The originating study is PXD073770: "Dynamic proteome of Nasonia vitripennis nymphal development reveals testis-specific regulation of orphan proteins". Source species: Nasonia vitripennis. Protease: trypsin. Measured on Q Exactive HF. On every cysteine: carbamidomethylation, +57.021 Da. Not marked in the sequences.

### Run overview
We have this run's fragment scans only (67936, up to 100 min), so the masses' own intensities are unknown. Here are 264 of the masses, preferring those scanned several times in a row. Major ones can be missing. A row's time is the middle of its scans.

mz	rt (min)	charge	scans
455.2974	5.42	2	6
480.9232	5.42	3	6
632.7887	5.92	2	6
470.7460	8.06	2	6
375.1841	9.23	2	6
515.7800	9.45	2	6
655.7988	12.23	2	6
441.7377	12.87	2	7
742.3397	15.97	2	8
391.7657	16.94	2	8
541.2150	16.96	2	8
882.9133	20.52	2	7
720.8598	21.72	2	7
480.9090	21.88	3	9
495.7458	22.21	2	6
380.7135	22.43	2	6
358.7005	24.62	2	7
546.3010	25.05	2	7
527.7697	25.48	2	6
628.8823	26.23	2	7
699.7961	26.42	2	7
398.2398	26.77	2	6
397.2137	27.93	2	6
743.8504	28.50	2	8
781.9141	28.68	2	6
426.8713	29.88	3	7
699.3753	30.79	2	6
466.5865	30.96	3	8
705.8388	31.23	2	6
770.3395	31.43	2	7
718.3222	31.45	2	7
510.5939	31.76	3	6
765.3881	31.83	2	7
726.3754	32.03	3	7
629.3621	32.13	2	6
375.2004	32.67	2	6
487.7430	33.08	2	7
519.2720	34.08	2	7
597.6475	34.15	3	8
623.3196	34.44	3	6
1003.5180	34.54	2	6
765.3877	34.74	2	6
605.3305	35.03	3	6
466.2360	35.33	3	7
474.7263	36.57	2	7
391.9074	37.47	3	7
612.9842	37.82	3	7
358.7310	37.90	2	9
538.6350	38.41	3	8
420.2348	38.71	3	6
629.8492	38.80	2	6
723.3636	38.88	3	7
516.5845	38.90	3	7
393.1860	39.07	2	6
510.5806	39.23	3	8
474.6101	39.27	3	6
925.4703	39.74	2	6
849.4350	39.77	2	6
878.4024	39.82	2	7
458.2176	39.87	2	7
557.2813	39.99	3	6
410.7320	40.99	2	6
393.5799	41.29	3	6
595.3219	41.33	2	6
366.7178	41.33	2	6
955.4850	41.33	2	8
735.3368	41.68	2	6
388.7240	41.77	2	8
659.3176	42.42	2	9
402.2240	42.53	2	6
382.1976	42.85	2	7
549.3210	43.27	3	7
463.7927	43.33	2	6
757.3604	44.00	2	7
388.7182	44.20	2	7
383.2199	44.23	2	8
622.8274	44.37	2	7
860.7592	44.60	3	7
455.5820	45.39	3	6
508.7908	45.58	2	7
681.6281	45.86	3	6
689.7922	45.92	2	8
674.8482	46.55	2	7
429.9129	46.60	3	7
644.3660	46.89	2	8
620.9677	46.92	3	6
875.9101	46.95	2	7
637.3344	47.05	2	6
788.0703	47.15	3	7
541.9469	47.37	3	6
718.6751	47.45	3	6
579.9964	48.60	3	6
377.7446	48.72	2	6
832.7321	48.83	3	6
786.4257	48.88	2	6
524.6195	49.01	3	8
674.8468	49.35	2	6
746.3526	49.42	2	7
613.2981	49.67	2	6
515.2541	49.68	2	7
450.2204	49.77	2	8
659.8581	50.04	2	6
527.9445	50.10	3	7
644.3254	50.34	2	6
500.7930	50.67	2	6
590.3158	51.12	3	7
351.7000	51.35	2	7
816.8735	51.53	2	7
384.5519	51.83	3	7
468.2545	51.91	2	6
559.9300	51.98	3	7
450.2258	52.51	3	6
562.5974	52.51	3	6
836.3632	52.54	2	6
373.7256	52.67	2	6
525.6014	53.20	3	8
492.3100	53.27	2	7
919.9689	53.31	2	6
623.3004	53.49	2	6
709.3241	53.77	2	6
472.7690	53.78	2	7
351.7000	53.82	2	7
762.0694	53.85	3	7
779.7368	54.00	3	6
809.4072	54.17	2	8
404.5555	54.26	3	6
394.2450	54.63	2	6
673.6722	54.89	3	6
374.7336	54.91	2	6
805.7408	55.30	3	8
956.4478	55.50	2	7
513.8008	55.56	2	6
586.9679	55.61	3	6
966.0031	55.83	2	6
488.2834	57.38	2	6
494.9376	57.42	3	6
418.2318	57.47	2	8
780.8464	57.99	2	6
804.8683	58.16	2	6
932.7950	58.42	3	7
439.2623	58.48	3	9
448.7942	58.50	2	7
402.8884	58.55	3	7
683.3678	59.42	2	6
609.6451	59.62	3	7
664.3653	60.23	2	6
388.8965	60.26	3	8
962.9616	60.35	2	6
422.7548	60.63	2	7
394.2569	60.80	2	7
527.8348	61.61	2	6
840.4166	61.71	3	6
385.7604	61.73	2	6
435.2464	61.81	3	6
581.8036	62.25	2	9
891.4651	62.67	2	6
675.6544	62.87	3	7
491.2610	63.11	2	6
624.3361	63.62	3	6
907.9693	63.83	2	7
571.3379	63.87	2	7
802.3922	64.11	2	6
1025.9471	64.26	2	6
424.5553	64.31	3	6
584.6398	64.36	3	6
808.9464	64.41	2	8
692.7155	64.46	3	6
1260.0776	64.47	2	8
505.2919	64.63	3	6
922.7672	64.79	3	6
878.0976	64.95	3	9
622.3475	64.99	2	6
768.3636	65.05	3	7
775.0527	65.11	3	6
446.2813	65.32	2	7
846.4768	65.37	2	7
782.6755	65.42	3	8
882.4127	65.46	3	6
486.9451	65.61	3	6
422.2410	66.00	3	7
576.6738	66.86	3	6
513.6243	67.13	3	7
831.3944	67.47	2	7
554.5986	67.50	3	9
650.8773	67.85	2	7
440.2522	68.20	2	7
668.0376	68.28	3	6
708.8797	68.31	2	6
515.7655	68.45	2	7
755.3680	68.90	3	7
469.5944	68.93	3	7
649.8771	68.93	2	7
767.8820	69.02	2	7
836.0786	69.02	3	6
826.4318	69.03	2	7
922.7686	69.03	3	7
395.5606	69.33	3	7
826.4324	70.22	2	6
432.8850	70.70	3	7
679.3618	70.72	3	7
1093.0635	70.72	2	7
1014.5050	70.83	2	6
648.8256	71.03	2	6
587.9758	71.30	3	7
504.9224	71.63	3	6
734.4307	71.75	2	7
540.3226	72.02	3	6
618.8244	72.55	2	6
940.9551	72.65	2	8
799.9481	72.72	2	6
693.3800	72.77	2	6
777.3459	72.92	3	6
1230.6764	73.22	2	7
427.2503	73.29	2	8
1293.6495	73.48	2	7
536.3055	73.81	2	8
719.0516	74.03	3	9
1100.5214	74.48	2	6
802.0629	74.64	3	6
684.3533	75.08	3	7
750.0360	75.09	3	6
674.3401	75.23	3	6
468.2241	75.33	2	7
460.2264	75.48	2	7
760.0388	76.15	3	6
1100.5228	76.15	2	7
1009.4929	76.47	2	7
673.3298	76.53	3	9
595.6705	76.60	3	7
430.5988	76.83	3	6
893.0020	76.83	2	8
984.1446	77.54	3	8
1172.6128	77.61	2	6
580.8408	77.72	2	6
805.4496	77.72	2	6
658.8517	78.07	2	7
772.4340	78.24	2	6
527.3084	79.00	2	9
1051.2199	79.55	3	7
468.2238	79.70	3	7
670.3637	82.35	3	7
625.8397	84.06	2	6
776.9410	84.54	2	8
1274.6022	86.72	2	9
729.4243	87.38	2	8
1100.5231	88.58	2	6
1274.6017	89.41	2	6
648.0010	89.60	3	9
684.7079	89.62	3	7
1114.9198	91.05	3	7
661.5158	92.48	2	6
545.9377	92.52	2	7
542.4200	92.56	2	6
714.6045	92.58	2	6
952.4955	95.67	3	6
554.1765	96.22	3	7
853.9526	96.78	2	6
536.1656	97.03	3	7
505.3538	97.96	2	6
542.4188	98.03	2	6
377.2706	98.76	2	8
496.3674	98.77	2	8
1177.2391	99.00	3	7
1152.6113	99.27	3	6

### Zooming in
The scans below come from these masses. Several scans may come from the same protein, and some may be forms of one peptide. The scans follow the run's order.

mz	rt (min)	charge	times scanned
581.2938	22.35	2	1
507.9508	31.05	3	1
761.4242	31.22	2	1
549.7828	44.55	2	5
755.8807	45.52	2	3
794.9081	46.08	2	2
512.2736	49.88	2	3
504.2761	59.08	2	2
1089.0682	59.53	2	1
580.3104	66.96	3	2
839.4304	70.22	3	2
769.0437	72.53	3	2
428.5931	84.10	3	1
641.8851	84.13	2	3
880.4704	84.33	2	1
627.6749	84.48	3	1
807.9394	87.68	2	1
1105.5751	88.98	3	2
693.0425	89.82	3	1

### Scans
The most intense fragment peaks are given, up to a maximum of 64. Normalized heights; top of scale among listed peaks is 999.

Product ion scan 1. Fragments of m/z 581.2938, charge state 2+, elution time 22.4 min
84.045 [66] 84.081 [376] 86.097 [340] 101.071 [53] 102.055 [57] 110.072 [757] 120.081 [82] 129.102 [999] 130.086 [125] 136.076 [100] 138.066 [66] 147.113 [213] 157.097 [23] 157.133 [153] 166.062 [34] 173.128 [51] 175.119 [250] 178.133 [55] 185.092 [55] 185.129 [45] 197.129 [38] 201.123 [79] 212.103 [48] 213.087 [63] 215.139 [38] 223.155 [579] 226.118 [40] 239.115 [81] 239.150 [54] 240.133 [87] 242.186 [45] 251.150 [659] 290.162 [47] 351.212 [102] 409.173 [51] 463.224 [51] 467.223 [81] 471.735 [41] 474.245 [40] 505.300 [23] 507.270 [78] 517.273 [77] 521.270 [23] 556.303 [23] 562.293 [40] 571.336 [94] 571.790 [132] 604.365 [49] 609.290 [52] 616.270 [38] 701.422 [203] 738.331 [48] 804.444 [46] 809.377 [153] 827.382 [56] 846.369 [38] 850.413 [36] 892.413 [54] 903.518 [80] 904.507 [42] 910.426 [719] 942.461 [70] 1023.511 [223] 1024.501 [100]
Peptide: no peptide assigned

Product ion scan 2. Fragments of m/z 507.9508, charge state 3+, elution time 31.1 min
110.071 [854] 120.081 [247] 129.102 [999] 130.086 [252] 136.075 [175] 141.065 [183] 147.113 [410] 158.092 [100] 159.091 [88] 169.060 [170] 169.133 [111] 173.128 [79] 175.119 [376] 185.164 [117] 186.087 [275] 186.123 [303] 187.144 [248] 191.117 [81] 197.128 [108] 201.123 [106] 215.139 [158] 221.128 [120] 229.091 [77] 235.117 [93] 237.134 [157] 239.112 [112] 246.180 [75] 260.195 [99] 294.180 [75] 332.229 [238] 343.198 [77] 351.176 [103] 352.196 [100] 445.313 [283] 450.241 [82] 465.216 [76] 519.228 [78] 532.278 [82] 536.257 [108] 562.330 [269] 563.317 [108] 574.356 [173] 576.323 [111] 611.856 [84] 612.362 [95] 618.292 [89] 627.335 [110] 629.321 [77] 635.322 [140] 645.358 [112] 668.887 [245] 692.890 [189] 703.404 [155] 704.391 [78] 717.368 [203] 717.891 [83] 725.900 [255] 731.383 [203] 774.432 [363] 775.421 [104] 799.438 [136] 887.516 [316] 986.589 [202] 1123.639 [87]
Peptide: ANNVHVLAEEIGKK (99%)
Peak labels:
110.071	immonium H
129.102	y1-H2O
130.086	y1-NH3
147.113	y1
158.092	a2
169.060	b2-NH3
186.087	b2
186.123	int GK
229.091	int NN
237.134	int VH
332.229	y3
343.198	y6-H2O^2+
351.176	int NVH
352.196	y6^2+
445.313	y4
465.216	int NNVH
519.228	b5-NH3
536.257	b5
562.330	y10^2+
574.356	y5
611.856	y11^2+
612.362	y11^2+ isotope
618.292	b6-NH3
635.322	b6
668.887	y12^2+
703.404	y6
725.900	y13^2+
731.383	b7-NH3
774.432	y7
887.516	y8
986.589	y9
1123.639	y10

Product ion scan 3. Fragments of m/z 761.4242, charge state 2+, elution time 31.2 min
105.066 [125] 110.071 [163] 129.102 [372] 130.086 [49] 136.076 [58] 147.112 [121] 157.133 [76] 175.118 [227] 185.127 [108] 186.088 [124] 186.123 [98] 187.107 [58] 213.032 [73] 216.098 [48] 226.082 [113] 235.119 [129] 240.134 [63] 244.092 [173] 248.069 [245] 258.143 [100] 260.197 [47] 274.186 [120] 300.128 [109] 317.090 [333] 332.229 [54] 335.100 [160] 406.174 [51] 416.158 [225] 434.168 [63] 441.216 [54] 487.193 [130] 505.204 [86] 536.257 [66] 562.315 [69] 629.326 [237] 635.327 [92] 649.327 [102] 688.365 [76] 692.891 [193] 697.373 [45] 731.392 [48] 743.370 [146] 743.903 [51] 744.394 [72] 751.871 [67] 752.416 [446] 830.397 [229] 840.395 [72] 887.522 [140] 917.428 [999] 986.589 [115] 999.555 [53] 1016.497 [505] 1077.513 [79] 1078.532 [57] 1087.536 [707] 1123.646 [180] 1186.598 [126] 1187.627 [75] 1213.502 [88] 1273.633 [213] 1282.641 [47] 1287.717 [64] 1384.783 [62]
Same neutral mass as scan 2, at another charge and at about the same time. Shared peaks include scan 2's b2, b5, b6, y1, y3, y8, y9 and y10.
Peptide: ANNVHVLAEEIGKK (99%)
Peak labels:
110.071	immonium H
129.102	y1-H2O
130.086	y1-NH3
147.112	y1
186.088	b2
300.128	b3
332.229	y3
536.257	b5
635.327	b6
688.365	b13^2+
731.392	b7-NH3
752.416	p-H2O^2+
887.522	y8
986.589	y9
1077.513	b10
1123.646	y10
Probable second peptide in the scan: SCSVAVSSNPEEVR, 2+, precursor 760.85. Ions: y1 175.118, b2 248.069, y2 274.186, b3 335.100, b4 434.168, b5 505.204, y5 629.326, y6 743.370, y7 830.397, y8 917.428, y9 1016.497, y10 1087.536, y11 1186.598, y12 1273.633

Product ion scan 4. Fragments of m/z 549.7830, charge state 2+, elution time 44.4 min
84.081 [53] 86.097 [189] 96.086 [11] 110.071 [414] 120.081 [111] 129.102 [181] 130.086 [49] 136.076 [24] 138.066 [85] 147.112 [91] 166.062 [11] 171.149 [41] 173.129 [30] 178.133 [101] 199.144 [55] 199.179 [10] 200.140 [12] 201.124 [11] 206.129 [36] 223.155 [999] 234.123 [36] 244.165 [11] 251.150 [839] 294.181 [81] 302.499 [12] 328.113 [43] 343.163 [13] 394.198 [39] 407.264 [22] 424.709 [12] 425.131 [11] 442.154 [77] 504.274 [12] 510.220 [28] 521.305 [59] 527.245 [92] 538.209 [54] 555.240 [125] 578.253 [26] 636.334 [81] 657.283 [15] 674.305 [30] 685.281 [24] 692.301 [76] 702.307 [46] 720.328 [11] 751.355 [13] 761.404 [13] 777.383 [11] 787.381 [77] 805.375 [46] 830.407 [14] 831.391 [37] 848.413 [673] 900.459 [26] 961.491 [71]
Peptide: HLPDDNLFK (99%)
Peak labels:
84.081	immonium K-NH3
86.097	immonium L/I
110.071	immonium H
120.081	immonium F
129.102	y1-H2O
130.086	y1-NH3
147.112	y1
223.155	a2
251.150	b2
294.181	y2
328.113	int PDD
343.163	int DNL
407.264	y3
424.709	y7^2+
442.154	int PDDN
504.274	y4-NH3
521.305	y4
555.240	int PDDNL
578.253	b5
636.334	y5
692.301	b6
702.307	int PDDNLF
751.355	y6
777.383	a7
787.381	b7-H2O
805.375	b7
830.407	y7-H2O
831.391	y7-NH3
848.413	y7
961.491	y8

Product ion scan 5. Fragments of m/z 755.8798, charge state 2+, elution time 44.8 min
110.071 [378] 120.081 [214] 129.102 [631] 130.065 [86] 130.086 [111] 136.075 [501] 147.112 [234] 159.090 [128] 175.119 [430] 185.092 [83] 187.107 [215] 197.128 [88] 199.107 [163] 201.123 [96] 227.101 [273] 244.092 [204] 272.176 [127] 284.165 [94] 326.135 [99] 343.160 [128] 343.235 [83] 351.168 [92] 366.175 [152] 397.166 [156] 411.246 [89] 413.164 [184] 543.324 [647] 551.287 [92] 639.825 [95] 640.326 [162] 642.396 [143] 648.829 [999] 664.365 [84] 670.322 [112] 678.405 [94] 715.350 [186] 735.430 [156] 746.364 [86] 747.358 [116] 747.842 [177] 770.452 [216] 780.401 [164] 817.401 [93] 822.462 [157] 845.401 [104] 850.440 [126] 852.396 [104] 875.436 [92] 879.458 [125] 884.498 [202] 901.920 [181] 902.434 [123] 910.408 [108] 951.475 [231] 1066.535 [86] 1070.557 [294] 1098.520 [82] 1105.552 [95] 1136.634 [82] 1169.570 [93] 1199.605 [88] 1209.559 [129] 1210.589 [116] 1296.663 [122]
Peptide: DVPEGENGAVPASIR (99%)
Peak labels:
175.119	y1
187.107	a2
284.165	a3
413.164	int PEGE
543.324	y5
639.825	y13-H2O^2+
640.326	y13-NH3^2+
642.396	y6
648.829	y13^2+
747.358	p-NH3^2+
770.452	y8
884.498	y9
1070.557	y11
1199.605	y12
1296.663	y13

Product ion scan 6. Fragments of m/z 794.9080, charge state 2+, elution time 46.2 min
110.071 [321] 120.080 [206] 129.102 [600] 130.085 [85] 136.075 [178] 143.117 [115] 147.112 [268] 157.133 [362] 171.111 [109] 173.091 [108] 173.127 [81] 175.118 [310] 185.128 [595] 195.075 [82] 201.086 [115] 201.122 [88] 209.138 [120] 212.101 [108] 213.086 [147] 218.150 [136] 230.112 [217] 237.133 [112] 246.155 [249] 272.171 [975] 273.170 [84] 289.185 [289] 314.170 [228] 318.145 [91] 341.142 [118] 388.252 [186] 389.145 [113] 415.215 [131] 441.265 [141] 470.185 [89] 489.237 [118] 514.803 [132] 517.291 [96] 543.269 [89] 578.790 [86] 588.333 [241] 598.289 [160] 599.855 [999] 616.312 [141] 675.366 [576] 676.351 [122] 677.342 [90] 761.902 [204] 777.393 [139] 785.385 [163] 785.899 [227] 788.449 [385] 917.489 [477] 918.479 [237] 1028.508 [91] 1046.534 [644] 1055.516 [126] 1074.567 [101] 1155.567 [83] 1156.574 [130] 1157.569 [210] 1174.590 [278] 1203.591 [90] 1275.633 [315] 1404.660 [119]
Peptide: LAETQEELSAEVAAK (99%)
Peak labels:
129.102	y1-H2O
130.085	y1-NH3
143.117	int VA-CO
147.112	y1
157.133	a2
171.111	int VA
173.091	int AE-CO
185.128	b2
201.086	int AE
201.122	y2-NH3
212.101	int TQ-H2O
218.150	y2
230.112	int TQ
289.185	y3
314.170	b3
388.252	y4
415.215	b4
517.291	y5
543.269	b5
578.790	y11-H2O^2+
588.333	y6
675.366	y7
785.899	p-H2O^2+
788.449	y8
917.489	y9
1028.508	y10-H2O
1046.534	y10
1156.574	y11-H2O
1157.569	y11-NH3
1174.590	y11
1275.633	y12
1404.660	y13

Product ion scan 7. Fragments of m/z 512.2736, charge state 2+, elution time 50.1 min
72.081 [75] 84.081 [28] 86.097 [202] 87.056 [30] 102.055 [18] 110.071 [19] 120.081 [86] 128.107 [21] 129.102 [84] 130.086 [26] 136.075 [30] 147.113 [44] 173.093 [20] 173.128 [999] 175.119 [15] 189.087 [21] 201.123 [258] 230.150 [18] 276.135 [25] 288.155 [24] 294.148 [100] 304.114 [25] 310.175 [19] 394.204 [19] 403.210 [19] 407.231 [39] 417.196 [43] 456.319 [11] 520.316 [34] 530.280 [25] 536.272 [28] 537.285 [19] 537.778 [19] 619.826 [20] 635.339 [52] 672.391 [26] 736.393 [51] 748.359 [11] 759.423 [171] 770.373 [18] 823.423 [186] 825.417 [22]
Peptide: SLSTDLLM(ox)K (99%)
Peak labels:
84.081	immonium K-NH3
86.097	immonium L/I
129.102	y1-H2O
130.086	y1-NH3
147.113	y1
173.128	a2
189.087	int ST
201.123	b2
230.150	y2-CH4SO
276.135	y2-H2O
288.155	b3
294.148	y2
304.114	int STD
403.210	y7-H2O^2+
407.231	y3
417.196	int LSTD
456.319	y4-CH4SO
520.316	y4
635.339	y5
672.391	y6-CH4SO
736.393	y6
759.423	y7-CH4SO
823.423	y7

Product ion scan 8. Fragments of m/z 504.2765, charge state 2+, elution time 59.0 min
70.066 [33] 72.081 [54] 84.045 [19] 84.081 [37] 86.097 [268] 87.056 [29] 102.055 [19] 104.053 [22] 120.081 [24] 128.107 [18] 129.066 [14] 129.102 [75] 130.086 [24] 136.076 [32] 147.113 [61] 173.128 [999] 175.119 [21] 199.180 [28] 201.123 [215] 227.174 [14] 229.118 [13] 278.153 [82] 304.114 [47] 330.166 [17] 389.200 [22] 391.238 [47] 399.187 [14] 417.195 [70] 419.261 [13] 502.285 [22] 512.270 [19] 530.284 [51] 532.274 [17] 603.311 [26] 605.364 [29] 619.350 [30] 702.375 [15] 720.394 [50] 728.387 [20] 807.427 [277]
Relative to scan 7, this peptide measures about 15.99 Da lighter. Shared peaks include that scan's b2 and y1. Shifted by that mass: scan 7's y2 to 278.153, y3 to 391.238, y5 to 619.350, y6 to 720.394, y7 to 807.427.
Peptide: SLSTDLLMK (99%)
Peak labels:
84.081	immonium K-NH3
86.097	immonium L/I
104.053	immonium M
129.102	y1-H2O
130.086	y1-NH3
147.113	y1
173.128	a2
199.180	int LL-CO
201.123	b2
227.174	int LL
229.118	int DL
278.153	y2
304.114	int STD
330.166	int TDL
389.200	b4
391.238	y3
417.195	int LSTD
619.350	y5
720.394	y6
807.427	y7

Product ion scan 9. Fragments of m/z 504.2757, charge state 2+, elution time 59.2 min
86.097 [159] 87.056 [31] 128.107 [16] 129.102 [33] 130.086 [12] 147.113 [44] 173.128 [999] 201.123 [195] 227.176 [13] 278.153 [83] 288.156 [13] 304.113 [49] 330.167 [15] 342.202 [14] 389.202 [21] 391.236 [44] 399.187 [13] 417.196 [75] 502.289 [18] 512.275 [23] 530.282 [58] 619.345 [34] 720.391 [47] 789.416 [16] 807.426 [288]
Same precursor as scan 8 and at about the same time. Recurring here: scan 8's b2, b4, y1, y2, y3, y5, y6 and y7.
Peptide: SLSTDLLMK (99%)
Peak labels:
86.097	immonium L/I
129.102	y1-H2O
130.086	y1-NH3
147.113	y1
173.128	a2
201.123	b2
227.176	int LL
278.153	y2
288.156	b3
304.113	int STD
330.167	int TDL
342.202	int DLL
389.202	b4
391.236	y3
417.196	int LSTD
619.345	y5
720.391	y6
789.416	y7-H2O
807.426	y7

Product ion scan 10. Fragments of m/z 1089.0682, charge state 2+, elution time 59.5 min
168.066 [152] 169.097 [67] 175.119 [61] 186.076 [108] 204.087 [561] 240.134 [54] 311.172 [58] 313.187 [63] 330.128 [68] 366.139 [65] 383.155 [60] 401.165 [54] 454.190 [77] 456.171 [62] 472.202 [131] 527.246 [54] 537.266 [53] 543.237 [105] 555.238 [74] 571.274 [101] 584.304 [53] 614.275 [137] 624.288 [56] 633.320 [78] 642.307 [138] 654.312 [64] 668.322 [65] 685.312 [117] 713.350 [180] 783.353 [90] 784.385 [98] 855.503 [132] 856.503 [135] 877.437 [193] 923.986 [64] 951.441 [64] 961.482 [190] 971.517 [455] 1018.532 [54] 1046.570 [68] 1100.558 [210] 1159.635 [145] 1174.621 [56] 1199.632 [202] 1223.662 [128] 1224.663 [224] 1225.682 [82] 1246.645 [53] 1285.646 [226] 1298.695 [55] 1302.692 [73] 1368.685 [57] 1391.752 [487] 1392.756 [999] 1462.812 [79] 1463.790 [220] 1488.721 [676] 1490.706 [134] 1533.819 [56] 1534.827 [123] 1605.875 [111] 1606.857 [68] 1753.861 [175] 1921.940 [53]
Peptide: AALPAPENDVVEPQLTQEQK (90%)
Peak labels:
456.171	int PEND
555.238	int PENDV
633.320	y5
654.312	int PENDVV
877.437	y15^2+
961.482	y17^2+
971.517	y8
1100.558	y9
1199.632	y10
1285.646	b13-H2O
1298.695	y11
1753.861	y15
1921.940	y17

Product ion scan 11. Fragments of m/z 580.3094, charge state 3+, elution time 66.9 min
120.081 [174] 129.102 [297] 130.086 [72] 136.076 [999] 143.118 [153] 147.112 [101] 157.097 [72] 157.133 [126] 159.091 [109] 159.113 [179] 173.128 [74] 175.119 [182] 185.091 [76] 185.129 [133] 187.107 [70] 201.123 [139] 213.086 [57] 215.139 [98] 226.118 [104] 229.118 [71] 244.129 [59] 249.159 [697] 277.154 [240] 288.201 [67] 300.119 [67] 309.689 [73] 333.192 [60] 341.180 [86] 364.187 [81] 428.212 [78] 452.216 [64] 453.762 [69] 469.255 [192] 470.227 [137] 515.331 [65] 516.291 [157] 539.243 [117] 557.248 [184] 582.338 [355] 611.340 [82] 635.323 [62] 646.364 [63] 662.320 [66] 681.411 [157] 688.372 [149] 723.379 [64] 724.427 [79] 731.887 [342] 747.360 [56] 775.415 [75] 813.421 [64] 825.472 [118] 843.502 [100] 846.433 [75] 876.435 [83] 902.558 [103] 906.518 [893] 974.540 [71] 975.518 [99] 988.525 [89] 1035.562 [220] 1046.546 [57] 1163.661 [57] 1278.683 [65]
Peptide: LYSPDKEPQVIFFR (99%)
Peak labels:
120.081	immonium F
136.076	immonium Y
157.097	int SP-CO
175.119	y1
185.091	int SP
213.086	int PD
226.118	int PQ
244.129	int DK
249.159	a2
277.154	b2
300.119	int SPD
341.180	int PDK
364.187	b3
428.212	int SPDK
453.762	y7^2+
469.255	y3
470.227	int PDKE
582.338	y4
681.411	y5
688.372	y11^2+
723.379	y12-NH3^2+
731.887	y12^2+
813.421	y13^2+
906.518	y7
1035.562	y8
1163.661	y9
1278.683	y10

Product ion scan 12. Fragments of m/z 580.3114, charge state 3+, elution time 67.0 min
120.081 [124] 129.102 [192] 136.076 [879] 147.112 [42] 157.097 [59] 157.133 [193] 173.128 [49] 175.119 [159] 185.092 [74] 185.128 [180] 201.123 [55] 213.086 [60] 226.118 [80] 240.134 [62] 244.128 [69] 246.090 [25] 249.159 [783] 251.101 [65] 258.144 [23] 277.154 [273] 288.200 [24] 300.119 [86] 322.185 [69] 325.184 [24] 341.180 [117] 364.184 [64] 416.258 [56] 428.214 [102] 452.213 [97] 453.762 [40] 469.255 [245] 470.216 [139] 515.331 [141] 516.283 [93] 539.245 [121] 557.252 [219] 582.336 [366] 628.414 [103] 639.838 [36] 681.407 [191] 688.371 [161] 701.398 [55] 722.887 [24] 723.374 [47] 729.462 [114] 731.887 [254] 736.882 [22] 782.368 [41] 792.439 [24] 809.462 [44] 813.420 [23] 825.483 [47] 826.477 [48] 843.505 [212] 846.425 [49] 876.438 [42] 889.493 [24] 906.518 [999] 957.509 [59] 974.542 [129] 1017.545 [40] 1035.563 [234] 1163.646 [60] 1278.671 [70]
Same precursor as scan 11 and at about the same time. Recurring here: scan 11's y7, y7^2+, y8, y9, y10, y11^2+, y12^2+ and y13^2+.
Peptide: LYSPDKEPQVIFFR (99%)
Peak labels:
120.081	immonium F
136.076	immonium Y
157.097	int SP-CO
175.119	y1
185.092	int SP
213.086	int PD
226.118	int PQ
240.134	int KE-H2O
244.128	int DK
249.159	a2
251.101	int YS
258.144	int KE
277.154	b2
300.119	int SPD
322.185	y2
325.184	int PQV
341.180	int PDK
364.184	b3
428.214	int SPDK
453.762	y7^2+
469.255	y3
582.336	y4
639.838	y10^2+
681.407	y5
688.371	y11^2+
722.887	y12-H2O^2+
723.374	y12-NH3^2+
731.887	y12^2+
792.439	y6-NH3
809.462	y6
813.420	y13^2+
889.493	y7-NH3
906.518	y7
1017.545	y8-H2O
1035.563	y8
1163.646	y9
1278.671	y10

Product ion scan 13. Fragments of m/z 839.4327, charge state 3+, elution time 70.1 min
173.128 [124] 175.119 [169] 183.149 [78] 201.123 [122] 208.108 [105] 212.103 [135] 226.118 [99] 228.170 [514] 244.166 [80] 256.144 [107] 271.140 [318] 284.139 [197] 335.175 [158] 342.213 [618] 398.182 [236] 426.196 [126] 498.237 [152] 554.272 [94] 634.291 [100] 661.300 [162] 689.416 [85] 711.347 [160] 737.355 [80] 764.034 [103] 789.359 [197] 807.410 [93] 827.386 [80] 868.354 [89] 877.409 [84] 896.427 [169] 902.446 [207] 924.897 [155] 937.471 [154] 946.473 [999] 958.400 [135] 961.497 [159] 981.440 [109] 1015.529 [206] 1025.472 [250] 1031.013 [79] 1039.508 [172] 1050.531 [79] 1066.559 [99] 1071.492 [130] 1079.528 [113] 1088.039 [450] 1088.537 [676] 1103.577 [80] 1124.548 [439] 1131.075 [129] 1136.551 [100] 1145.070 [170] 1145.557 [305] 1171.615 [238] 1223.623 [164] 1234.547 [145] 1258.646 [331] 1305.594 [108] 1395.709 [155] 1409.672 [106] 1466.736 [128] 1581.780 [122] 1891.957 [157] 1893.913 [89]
Peptide: VKNPWPNVDAHSGVLLQYYGMK (99%)
Peak labels:
212.103	int NP
228.170	b2
256.144	int PW-CO
284.139	int PW
335.175	y3
342.213	b3
398.182	int NPW
426.196	int PNVD
498.237	y4
634.291	int PNVDAH
661.300	y5
789.359	y6
902.446	y7
937.471	y17-H2O^2+
946.473	y17^2+
1015.529	y8
1039.508	y18^2+
1050.531	b9
1079.528	y19-NH3^2+
1088.039	y19^2+
1088.537	y19^2+ isotope
1103.577	b10-H2O
1136.551	y20-NH3^2+
1145.070	y20^2+
1171.615	y10
1258.646	b11
1395.709	y12
1466.736	y13
1581.780	y14
1891.957	y17

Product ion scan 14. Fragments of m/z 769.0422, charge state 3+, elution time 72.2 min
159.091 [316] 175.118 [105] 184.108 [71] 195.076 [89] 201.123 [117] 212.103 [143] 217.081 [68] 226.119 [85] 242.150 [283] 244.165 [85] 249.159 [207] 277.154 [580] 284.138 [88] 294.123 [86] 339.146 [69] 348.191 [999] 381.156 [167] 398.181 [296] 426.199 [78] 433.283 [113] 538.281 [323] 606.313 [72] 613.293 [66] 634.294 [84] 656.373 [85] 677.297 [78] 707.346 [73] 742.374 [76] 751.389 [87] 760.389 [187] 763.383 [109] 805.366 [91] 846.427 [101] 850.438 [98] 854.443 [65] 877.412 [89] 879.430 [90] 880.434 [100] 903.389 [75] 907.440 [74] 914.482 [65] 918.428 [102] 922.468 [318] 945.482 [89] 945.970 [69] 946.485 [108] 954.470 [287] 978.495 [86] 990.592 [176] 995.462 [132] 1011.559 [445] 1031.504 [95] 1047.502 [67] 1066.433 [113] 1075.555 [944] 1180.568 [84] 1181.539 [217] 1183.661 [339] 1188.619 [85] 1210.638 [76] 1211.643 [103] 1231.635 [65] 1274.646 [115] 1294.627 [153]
Peptide: NPWPNVDAHSGVLLQYYGM(ox)K (90%)
Peak labels:
159.091	immonium W
184.108	a2
195.076	b2-NH3
212.103	b2
339.146	y5^2+
381.156	b3-NH3
398.181	b3
426.199	int PNVD
613.293	y5-CH4SO
634.294	int PNVDAH
677.297	y5
742.374	b14-NH3^2+
805.366	y6
854.443	y7-CH4SO
918.428	y7
922.468	y17-CH4SO^2+
945.482	y17-H2O^2+
945.970	y17-NH3^2+
954.470	y17^2+
1031.504	y8
1047.502	y18^2+
1210.638	y11-CH4SO
1211.643	y11-CH4SO isotope
1274.646	y11

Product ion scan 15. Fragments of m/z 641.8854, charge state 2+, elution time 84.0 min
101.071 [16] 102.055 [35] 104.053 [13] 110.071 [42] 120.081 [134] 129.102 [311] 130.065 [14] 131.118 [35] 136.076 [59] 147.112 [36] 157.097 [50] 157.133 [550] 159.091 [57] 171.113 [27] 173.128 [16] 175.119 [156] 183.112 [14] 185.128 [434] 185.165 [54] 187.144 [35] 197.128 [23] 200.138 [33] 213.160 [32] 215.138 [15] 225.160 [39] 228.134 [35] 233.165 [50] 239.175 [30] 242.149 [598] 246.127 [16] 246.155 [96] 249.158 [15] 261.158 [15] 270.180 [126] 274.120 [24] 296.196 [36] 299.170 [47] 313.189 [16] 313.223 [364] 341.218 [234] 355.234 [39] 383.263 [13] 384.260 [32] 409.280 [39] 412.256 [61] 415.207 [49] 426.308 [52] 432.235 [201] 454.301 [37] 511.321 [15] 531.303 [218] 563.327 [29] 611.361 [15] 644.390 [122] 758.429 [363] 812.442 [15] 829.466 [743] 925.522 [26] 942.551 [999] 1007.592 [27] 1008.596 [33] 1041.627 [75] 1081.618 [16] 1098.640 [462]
Peptide: ALGVLANLVWAR (99%)
Peak labels:
129.102	int GV-CO
157.097	int GV
157.133	a2
159.091	immonium W
171.113	int LG
175.119	y1
185.128	b2
185.165	int VL-CO
200.138	int NL-CO
213.160	int VL
228.134	int NL
242.149	b3
246.155	y2
270.180	int LGV
299.170	int LAN
313.223	a4
341.218	b4
383.263	int LGVL
412.256	int LANL
415.207	y3-NH3
426.308	a5
432.235	y3
454.301	b5
531.303	y4
644.390	y5
758.429	y6
812.442	y7-NH3
829.466	y7
925.522	y8-NH3
942.551	y8
1041.627	y9
1081.618	y10-NH3
1098.640	y10

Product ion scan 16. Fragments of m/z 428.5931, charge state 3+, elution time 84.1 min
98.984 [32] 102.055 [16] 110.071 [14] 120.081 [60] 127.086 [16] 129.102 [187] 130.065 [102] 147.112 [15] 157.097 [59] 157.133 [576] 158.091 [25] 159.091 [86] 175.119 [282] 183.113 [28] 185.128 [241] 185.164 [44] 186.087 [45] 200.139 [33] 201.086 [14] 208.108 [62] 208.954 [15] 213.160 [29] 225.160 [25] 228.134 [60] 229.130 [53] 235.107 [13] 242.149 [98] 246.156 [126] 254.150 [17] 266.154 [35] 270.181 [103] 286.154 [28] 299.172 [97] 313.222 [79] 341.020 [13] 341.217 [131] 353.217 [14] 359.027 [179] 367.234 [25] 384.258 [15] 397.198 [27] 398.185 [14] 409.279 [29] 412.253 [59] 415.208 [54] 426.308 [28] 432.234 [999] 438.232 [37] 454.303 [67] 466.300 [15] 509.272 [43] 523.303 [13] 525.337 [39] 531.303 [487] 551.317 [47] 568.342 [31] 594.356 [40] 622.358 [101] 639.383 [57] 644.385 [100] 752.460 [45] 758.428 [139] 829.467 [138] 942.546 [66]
Peptide: ALGVLANLVWAR isolated at M+1 (99%)
Peak labels:
129.102	int GV-CO
157.097	int GV
157.133	a2
158.091	y1-NH3
159.091	immonium W
175.119	y1
185.128	b2
185.164	int VL-CO
186.087	int AN
200.139	int NL-CO
208.108	y3-NH3^2+
213.160	int VL
228.134	int NL
229.130	y2-NH3
242.149	b3
246.156	y2
266.154	y4^2+
270.181	int LGV
286.154	int VW
299.172	int LAN
313.222	a4
341.217	b4
412.253	int LANL
415.208	y3-NH3
426.308	a5
432.234	y3
454.303	b5
525.337	b6
531.303	y4
622.358	b7-NH3
639.383	b7
644.385	y5
752.460	b8
758.428	y6
829.467	y7
942.546	y8

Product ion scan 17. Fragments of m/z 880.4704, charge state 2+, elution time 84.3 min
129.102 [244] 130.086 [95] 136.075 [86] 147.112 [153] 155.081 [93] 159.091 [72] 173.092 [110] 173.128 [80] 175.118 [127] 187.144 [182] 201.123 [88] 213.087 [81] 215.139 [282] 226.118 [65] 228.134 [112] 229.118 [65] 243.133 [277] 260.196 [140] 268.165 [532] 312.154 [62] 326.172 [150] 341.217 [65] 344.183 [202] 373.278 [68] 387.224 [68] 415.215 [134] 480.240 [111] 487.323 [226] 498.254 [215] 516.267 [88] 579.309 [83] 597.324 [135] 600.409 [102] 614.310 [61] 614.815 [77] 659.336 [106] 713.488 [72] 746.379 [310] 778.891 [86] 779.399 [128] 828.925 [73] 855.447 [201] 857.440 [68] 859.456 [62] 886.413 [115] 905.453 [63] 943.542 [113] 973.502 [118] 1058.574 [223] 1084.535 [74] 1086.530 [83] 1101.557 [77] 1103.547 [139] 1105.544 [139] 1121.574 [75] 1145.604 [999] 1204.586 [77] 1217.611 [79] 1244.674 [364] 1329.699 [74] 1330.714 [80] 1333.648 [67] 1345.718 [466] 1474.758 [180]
Peptide: ATLETVSDDDLLNLIK (99%)
Peak labels:
129.102	y1-H2O
130.086	y1-NH3
147.112	y1
155.081	b2-H2O
173.092	b2
173.128	int TV-CO
187.144	int TL-CO
201.123	int TV
215.139	int TL
228.134	int LN
229.118	int DL
243.133	int LE
260.196	y2
268.165	b3-H2O
326.172	int TLE-H2O
341.217	int LLN
344.183	int TLE
373.278	y3
387.224	a4
415.215	b4
487.323	y4
498.254	b5-H2O
516.267	b5
597.324	b6-H2O
600.409	y5
713.488	y6
943.542	y8
1058.574	y9
1145.604	y10
1244.674	y11
1345.718	y12
1474.758	y13

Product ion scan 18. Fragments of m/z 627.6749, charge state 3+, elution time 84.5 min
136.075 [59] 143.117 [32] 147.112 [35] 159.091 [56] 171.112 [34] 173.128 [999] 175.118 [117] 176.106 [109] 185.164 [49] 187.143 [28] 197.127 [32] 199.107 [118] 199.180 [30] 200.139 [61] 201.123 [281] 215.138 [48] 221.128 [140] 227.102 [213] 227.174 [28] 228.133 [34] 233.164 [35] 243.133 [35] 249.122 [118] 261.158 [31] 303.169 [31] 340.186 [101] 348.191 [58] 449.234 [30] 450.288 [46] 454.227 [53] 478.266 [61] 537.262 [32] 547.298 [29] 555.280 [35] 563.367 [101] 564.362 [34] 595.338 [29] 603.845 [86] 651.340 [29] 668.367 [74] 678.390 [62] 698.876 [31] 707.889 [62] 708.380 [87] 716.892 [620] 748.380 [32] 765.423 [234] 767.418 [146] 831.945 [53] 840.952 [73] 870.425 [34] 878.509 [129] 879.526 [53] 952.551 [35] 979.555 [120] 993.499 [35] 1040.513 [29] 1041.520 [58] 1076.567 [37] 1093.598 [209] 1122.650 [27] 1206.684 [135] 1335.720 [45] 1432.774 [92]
Peptide: SIFTPELNTLSDIFKR (99%)
Peak labels:
171.112	int TP-CO
173.128	a2
175.118	y1
187.143	int TL-CO
197.127	int TL-H2O
199.107	int TP
200.139	int LN-CO
201.123	b2
215.138	int TL
221.128	int FT-CO
227.102	int PE
228.133	int LN
233.164	int IF-CO
243.133	int EL
249.122	int FT
261.158	int IF
340.186	int PEL
348.191	b3
449.234	b4
454.227	int PELN
547.298	y9^2+
555.280	int PELNT
563.367	y4
595.338	y10-NH3^2+
603.845	y10^2+
668.367	y11^2+
678.390	y5
707.889	y12-H2O^2+
708.380	y12-NH3^2+
716.892	y12^2+
765.423	y6
767.418	y13^2+
831.945	y14-H2O^2+
840.952	y14^2+
878.509	y7
979.555	y8
1076.567	y9-NH3
1093.598	y9
1206.684	y10
1335.720	y11
1432.774	y12

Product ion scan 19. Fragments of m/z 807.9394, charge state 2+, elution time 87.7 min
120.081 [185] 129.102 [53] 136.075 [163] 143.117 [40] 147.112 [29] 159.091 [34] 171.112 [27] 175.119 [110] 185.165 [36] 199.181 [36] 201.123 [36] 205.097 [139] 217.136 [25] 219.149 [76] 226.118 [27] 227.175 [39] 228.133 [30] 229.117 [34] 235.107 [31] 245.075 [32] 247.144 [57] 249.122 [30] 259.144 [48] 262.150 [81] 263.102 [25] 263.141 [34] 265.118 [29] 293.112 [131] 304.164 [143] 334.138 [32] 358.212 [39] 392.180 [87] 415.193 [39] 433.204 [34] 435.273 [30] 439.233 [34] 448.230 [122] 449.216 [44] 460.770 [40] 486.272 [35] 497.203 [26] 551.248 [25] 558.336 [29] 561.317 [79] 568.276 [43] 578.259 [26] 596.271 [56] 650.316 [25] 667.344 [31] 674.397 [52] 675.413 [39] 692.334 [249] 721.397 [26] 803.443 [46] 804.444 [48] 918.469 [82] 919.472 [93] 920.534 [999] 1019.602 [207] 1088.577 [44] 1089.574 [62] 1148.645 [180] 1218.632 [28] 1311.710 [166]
Peptide: FGVYEVPQFILFR (99%)
Peak labels:
120.081	immonium F
136.075	immonium Y
175.119	y1
199.181	int IL-CO
201.123	int EV-CO
205.097	b2
226.118	int PQ
227.175	int IL
229.117	int EV
263.141	int VY
265.118	int YE-CO
293.112	int YE
304.164	b3
392.180	int VYE
435.273	y3
449.216	b4-H2O
460.770	y7^2+
486.272	int PQFI
568.276	a5
578.259	b5-H2O
596.271	b5
920.534	y7
1019.602	y8
1148.645	y9
1311.710	y10
Probable second peptide in the scan: FVFEGMEESGSEGLDELLWSR, 3+, precursor 806.37. Ions: b2 247.144, y2 262.150, y3 448.230, y4 561.317, y5 674.397, y6 803.443, y7 918.469, y9 1088.577

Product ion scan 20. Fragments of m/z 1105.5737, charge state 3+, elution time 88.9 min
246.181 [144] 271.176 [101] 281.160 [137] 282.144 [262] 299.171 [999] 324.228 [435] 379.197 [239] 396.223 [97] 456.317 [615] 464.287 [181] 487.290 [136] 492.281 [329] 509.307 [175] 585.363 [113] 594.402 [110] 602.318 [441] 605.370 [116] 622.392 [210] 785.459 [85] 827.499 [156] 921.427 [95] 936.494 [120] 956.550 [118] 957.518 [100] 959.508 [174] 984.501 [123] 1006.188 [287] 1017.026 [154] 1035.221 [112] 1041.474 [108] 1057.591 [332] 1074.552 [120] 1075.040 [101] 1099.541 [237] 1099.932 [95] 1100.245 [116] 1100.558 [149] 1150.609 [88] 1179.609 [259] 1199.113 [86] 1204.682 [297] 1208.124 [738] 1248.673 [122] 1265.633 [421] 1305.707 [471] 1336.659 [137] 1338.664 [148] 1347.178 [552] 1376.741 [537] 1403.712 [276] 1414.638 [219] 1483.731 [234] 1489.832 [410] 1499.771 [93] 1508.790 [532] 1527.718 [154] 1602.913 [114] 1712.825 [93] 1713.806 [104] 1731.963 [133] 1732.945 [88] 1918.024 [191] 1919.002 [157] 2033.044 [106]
Peptide: QGIPLLYDGPLDDGEEILATFTENKEPIVK (99%)
Peak labels:
246.181	y2
271.176	a3
281.160	b3-H2O
282.144	b3-NH3
299.171	b3
324.228	int IPL
379.197	b4-NH3
396.223	b4
456.317	y4
487.290	int PLLY
492.281	b5-NH3
509.307	b5
585.363	y5
594.402	a6
602.318	int PLLYD
605.370	b6-NH3
622.392	b6
785.459	b7
827.499	y7
956.550	y8
957.518	b9
959.508	y17^2+
1006.188	y27^3+
1017.026	y18^2+
1057.591	y9
1074.552	y19^2+
1150.609	b11-NH3
1179.609	y21^2+
1199.113	y22-H2O^2+
1208.124	y22^2+
1265.633	y23^2+
1305.707	y11
1338.664	y24-NH3^2+
1347.178	y24^2+
1376.741	y12
1403.712	y25^2+
1489.832	y13
1499.771	y27-H2O^2+
1508.790	y27^2+
1602.913	y14
1712.825	b16
1731.963	y15
1918.024	y17
2033.044	y18

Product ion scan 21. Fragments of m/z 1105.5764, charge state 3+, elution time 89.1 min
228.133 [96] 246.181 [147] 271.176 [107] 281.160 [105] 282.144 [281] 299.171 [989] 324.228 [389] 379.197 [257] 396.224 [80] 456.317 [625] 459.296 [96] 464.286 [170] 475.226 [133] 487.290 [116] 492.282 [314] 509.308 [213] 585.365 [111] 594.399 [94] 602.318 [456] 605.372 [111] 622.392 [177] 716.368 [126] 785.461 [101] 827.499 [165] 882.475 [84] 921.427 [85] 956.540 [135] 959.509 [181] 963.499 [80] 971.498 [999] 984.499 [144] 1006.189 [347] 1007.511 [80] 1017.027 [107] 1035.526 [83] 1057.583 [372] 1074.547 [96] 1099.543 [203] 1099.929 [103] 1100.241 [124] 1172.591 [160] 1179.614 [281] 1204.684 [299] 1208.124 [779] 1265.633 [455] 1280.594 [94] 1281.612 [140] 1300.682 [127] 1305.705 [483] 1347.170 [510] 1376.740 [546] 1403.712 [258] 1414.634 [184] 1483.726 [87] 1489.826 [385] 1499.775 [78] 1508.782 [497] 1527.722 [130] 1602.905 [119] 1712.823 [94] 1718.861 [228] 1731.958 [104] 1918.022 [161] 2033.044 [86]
The same precursor as scan 20 and at about the same time. Shared peaks include scan 20's y19^2+, y21^2+, y22^2+, y23^2+, y24^2+, y25^2+, y27^2+ and y27^3+.
Peptide: QGIPLLYDGPLDDGEEILATFTENKEPIVK (99%)
Peak labels:
246.181	y2
271.176	a3
281.160	b3-H2O
282.144	b3-NH3
299.171	b3
324.228	int IPL
379.197	b4-NH3
396.224	b4
456.317	y4
487.290	int PLLY
492.282	b5-NH3
509.308	b5
585.365	y5
594.399	a6
602.318	int PLLYD
605.372	b6-NH3
622.392	b6
785.461	b7
827.499	y7
882.475	b8-H2O
956.540	y8
959.509	y17^2+
1006.189	y27^3+
1017.027	y18^2+
1057.583	y9
1074.547	y19^2+
1179.614	y21^2+
1208.124	y22^2+
1265.633	y23^2+
1305.705	y11
1347.170	y24^2+
1376.740	y12
1403.712	y25^2+
1489.826	y13
1499.775	y27-H2O^2+
1508.782	y27^2+
1602.905	y14
1712.823	b16
1731.958	y15
1918.022	y17
2033.044	y18

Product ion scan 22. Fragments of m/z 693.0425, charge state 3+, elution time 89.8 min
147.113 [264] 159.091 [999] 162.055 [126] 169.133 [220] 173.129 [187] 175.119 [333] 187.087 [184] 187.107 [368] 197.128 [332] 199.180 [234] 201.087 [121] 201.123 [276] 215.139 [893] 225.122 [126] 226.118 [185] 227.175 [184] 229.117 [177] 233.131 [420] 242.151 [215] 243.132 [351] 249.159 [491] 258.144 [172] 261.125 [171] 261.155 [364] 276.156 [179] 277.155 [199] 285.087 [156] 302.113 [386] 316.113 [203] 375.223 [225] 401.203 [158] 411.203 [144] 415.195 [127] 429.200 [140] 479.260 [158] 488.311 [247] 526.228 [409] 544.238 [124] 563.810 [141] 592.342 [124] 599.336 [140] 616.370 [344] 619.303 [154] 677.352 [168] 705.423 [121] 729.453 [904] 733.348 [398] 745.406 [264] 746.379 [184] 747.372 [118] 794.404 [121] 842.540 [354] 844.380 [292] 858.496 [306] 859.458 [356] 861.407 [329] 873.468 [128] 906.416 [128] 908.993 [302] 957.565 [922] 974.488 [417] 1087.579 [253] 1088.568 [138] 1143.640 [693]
Peptide: LYASEILSILLQNTQENK (99%)
Peak labels:
147.113	y1
187.087	y3-NH3^2+
249.159	a2
261.155	y2
277.155	b2
401.203	int ASEI
619.303	y5
677.352	b6
733.348	y6
844.380	y7-NH3
859.458	b8-H2O
861.407	y7
974.488	y8
1087.579	y9

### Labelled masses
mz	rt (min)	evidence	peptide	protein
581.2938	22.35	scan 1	unassigned	-
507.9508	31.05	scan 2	ANNVHVLAEEIGKK	RNA-binding protein Luc7-like 2 (A0A7M7G6N2)
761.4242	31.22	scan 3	ANNVHVLAEEIGKK	RNA-binding protein Luc7-like 2 (A0A7M7G6N2)
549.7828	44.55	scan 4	HLPDDNLFK	Citrate synthase (A0A7M7QBU2)
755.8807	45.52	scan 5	DVPEGENGAVPASIR	Pinin/SDK/MemA protein domain-containing protein (A0A7M7G200)
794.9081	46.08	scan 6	LAETQEELSAEVAAK	RNA-binding protein Luc7-like 2 (A0A7M7G6N2)
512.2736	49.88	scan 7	SLSTDLLM(ox)K	Citrate synthase (A0A7M7QBU2)
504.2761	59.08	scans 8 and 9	SLSTDLLMK	Citrate synthase (A0A7M7QBU2)
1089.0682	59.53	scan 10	AALPAPENDVVEPQLTQEQK	Beta-catenin-like protein 1 (A0A7M7LM29)
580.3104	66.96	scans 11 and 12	LYSPDKEPQVIFFR	Thioredoxin domain-containing protein (A0A7M7G6W8)
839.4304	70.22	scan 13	VKNPWPNVDAHSGVLLQYYGMK	Citrate synthase (A0A7M7QBU2)
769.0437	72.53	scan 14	NPWPNVDAHSGVLLQYYGM(ox)K	Citrate synthase (A0A7M7QBU2)
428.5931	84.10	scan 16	ALGVLANLVWAR isolated at M+1	Citrate synthase (A0A7M7QBU2)
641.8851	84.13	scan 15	ALGVLANLVWAR	Citrate synthase (A0A7M7QBU2)
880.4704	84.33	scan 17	ATLETVSDDDLLNLIK	Thioredoxin domain-containing protein (A0A7M7G6W8)
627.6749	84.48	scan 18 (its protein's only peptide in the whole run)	SIFTPELNTLSDIFKR	Uncharacterized protein (A0A7M7GCZ2) (rests on one peptide)
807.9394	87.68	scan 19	FGVYEVPQFILFR	Thioredoxin domain-containing protein (A0A7M7G6W8)
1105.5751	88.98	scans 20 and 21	QGIPLLYDGPLDDGEEILATFTENKEPIVK	Thioredoxin domain-containing protein (A0A7M7G6W8)
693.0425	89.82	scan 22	LYASEILSILLQNTQENK	Beta-catenin-like protein 1 (A0A7M7LM29)

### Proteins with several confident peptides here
- Scans 2, 3 and 6: 2 peptides of RNA-binding protein Luc7-like 2 (A0A7M7G6N2). These scans cover residues 108-136 of its 342 residues.
- Scans 4, 7, 8, 9, 13, 14, 15 and 16: 5 peptides of Citrate synthase (A0A7M7QBU2). These scans cover residues 366-374, 393-414, 428-439 and 450-458 of its 463 residues.
- Scans 10 and 22: 2 peptides of Beta-catenin-like protein 1 (A0A7M7LM29). These scans cover residues 75-94 and 294-311 of its 584 residues.
- Scans 11, 12, 17, 19, 20 and 21: 4 peptides of Thioredoxin domain-containing protein (100121961, A0A7M7G6W8). These scans cover residues 19-34, 84-127 and 197-209 of its 298 residues.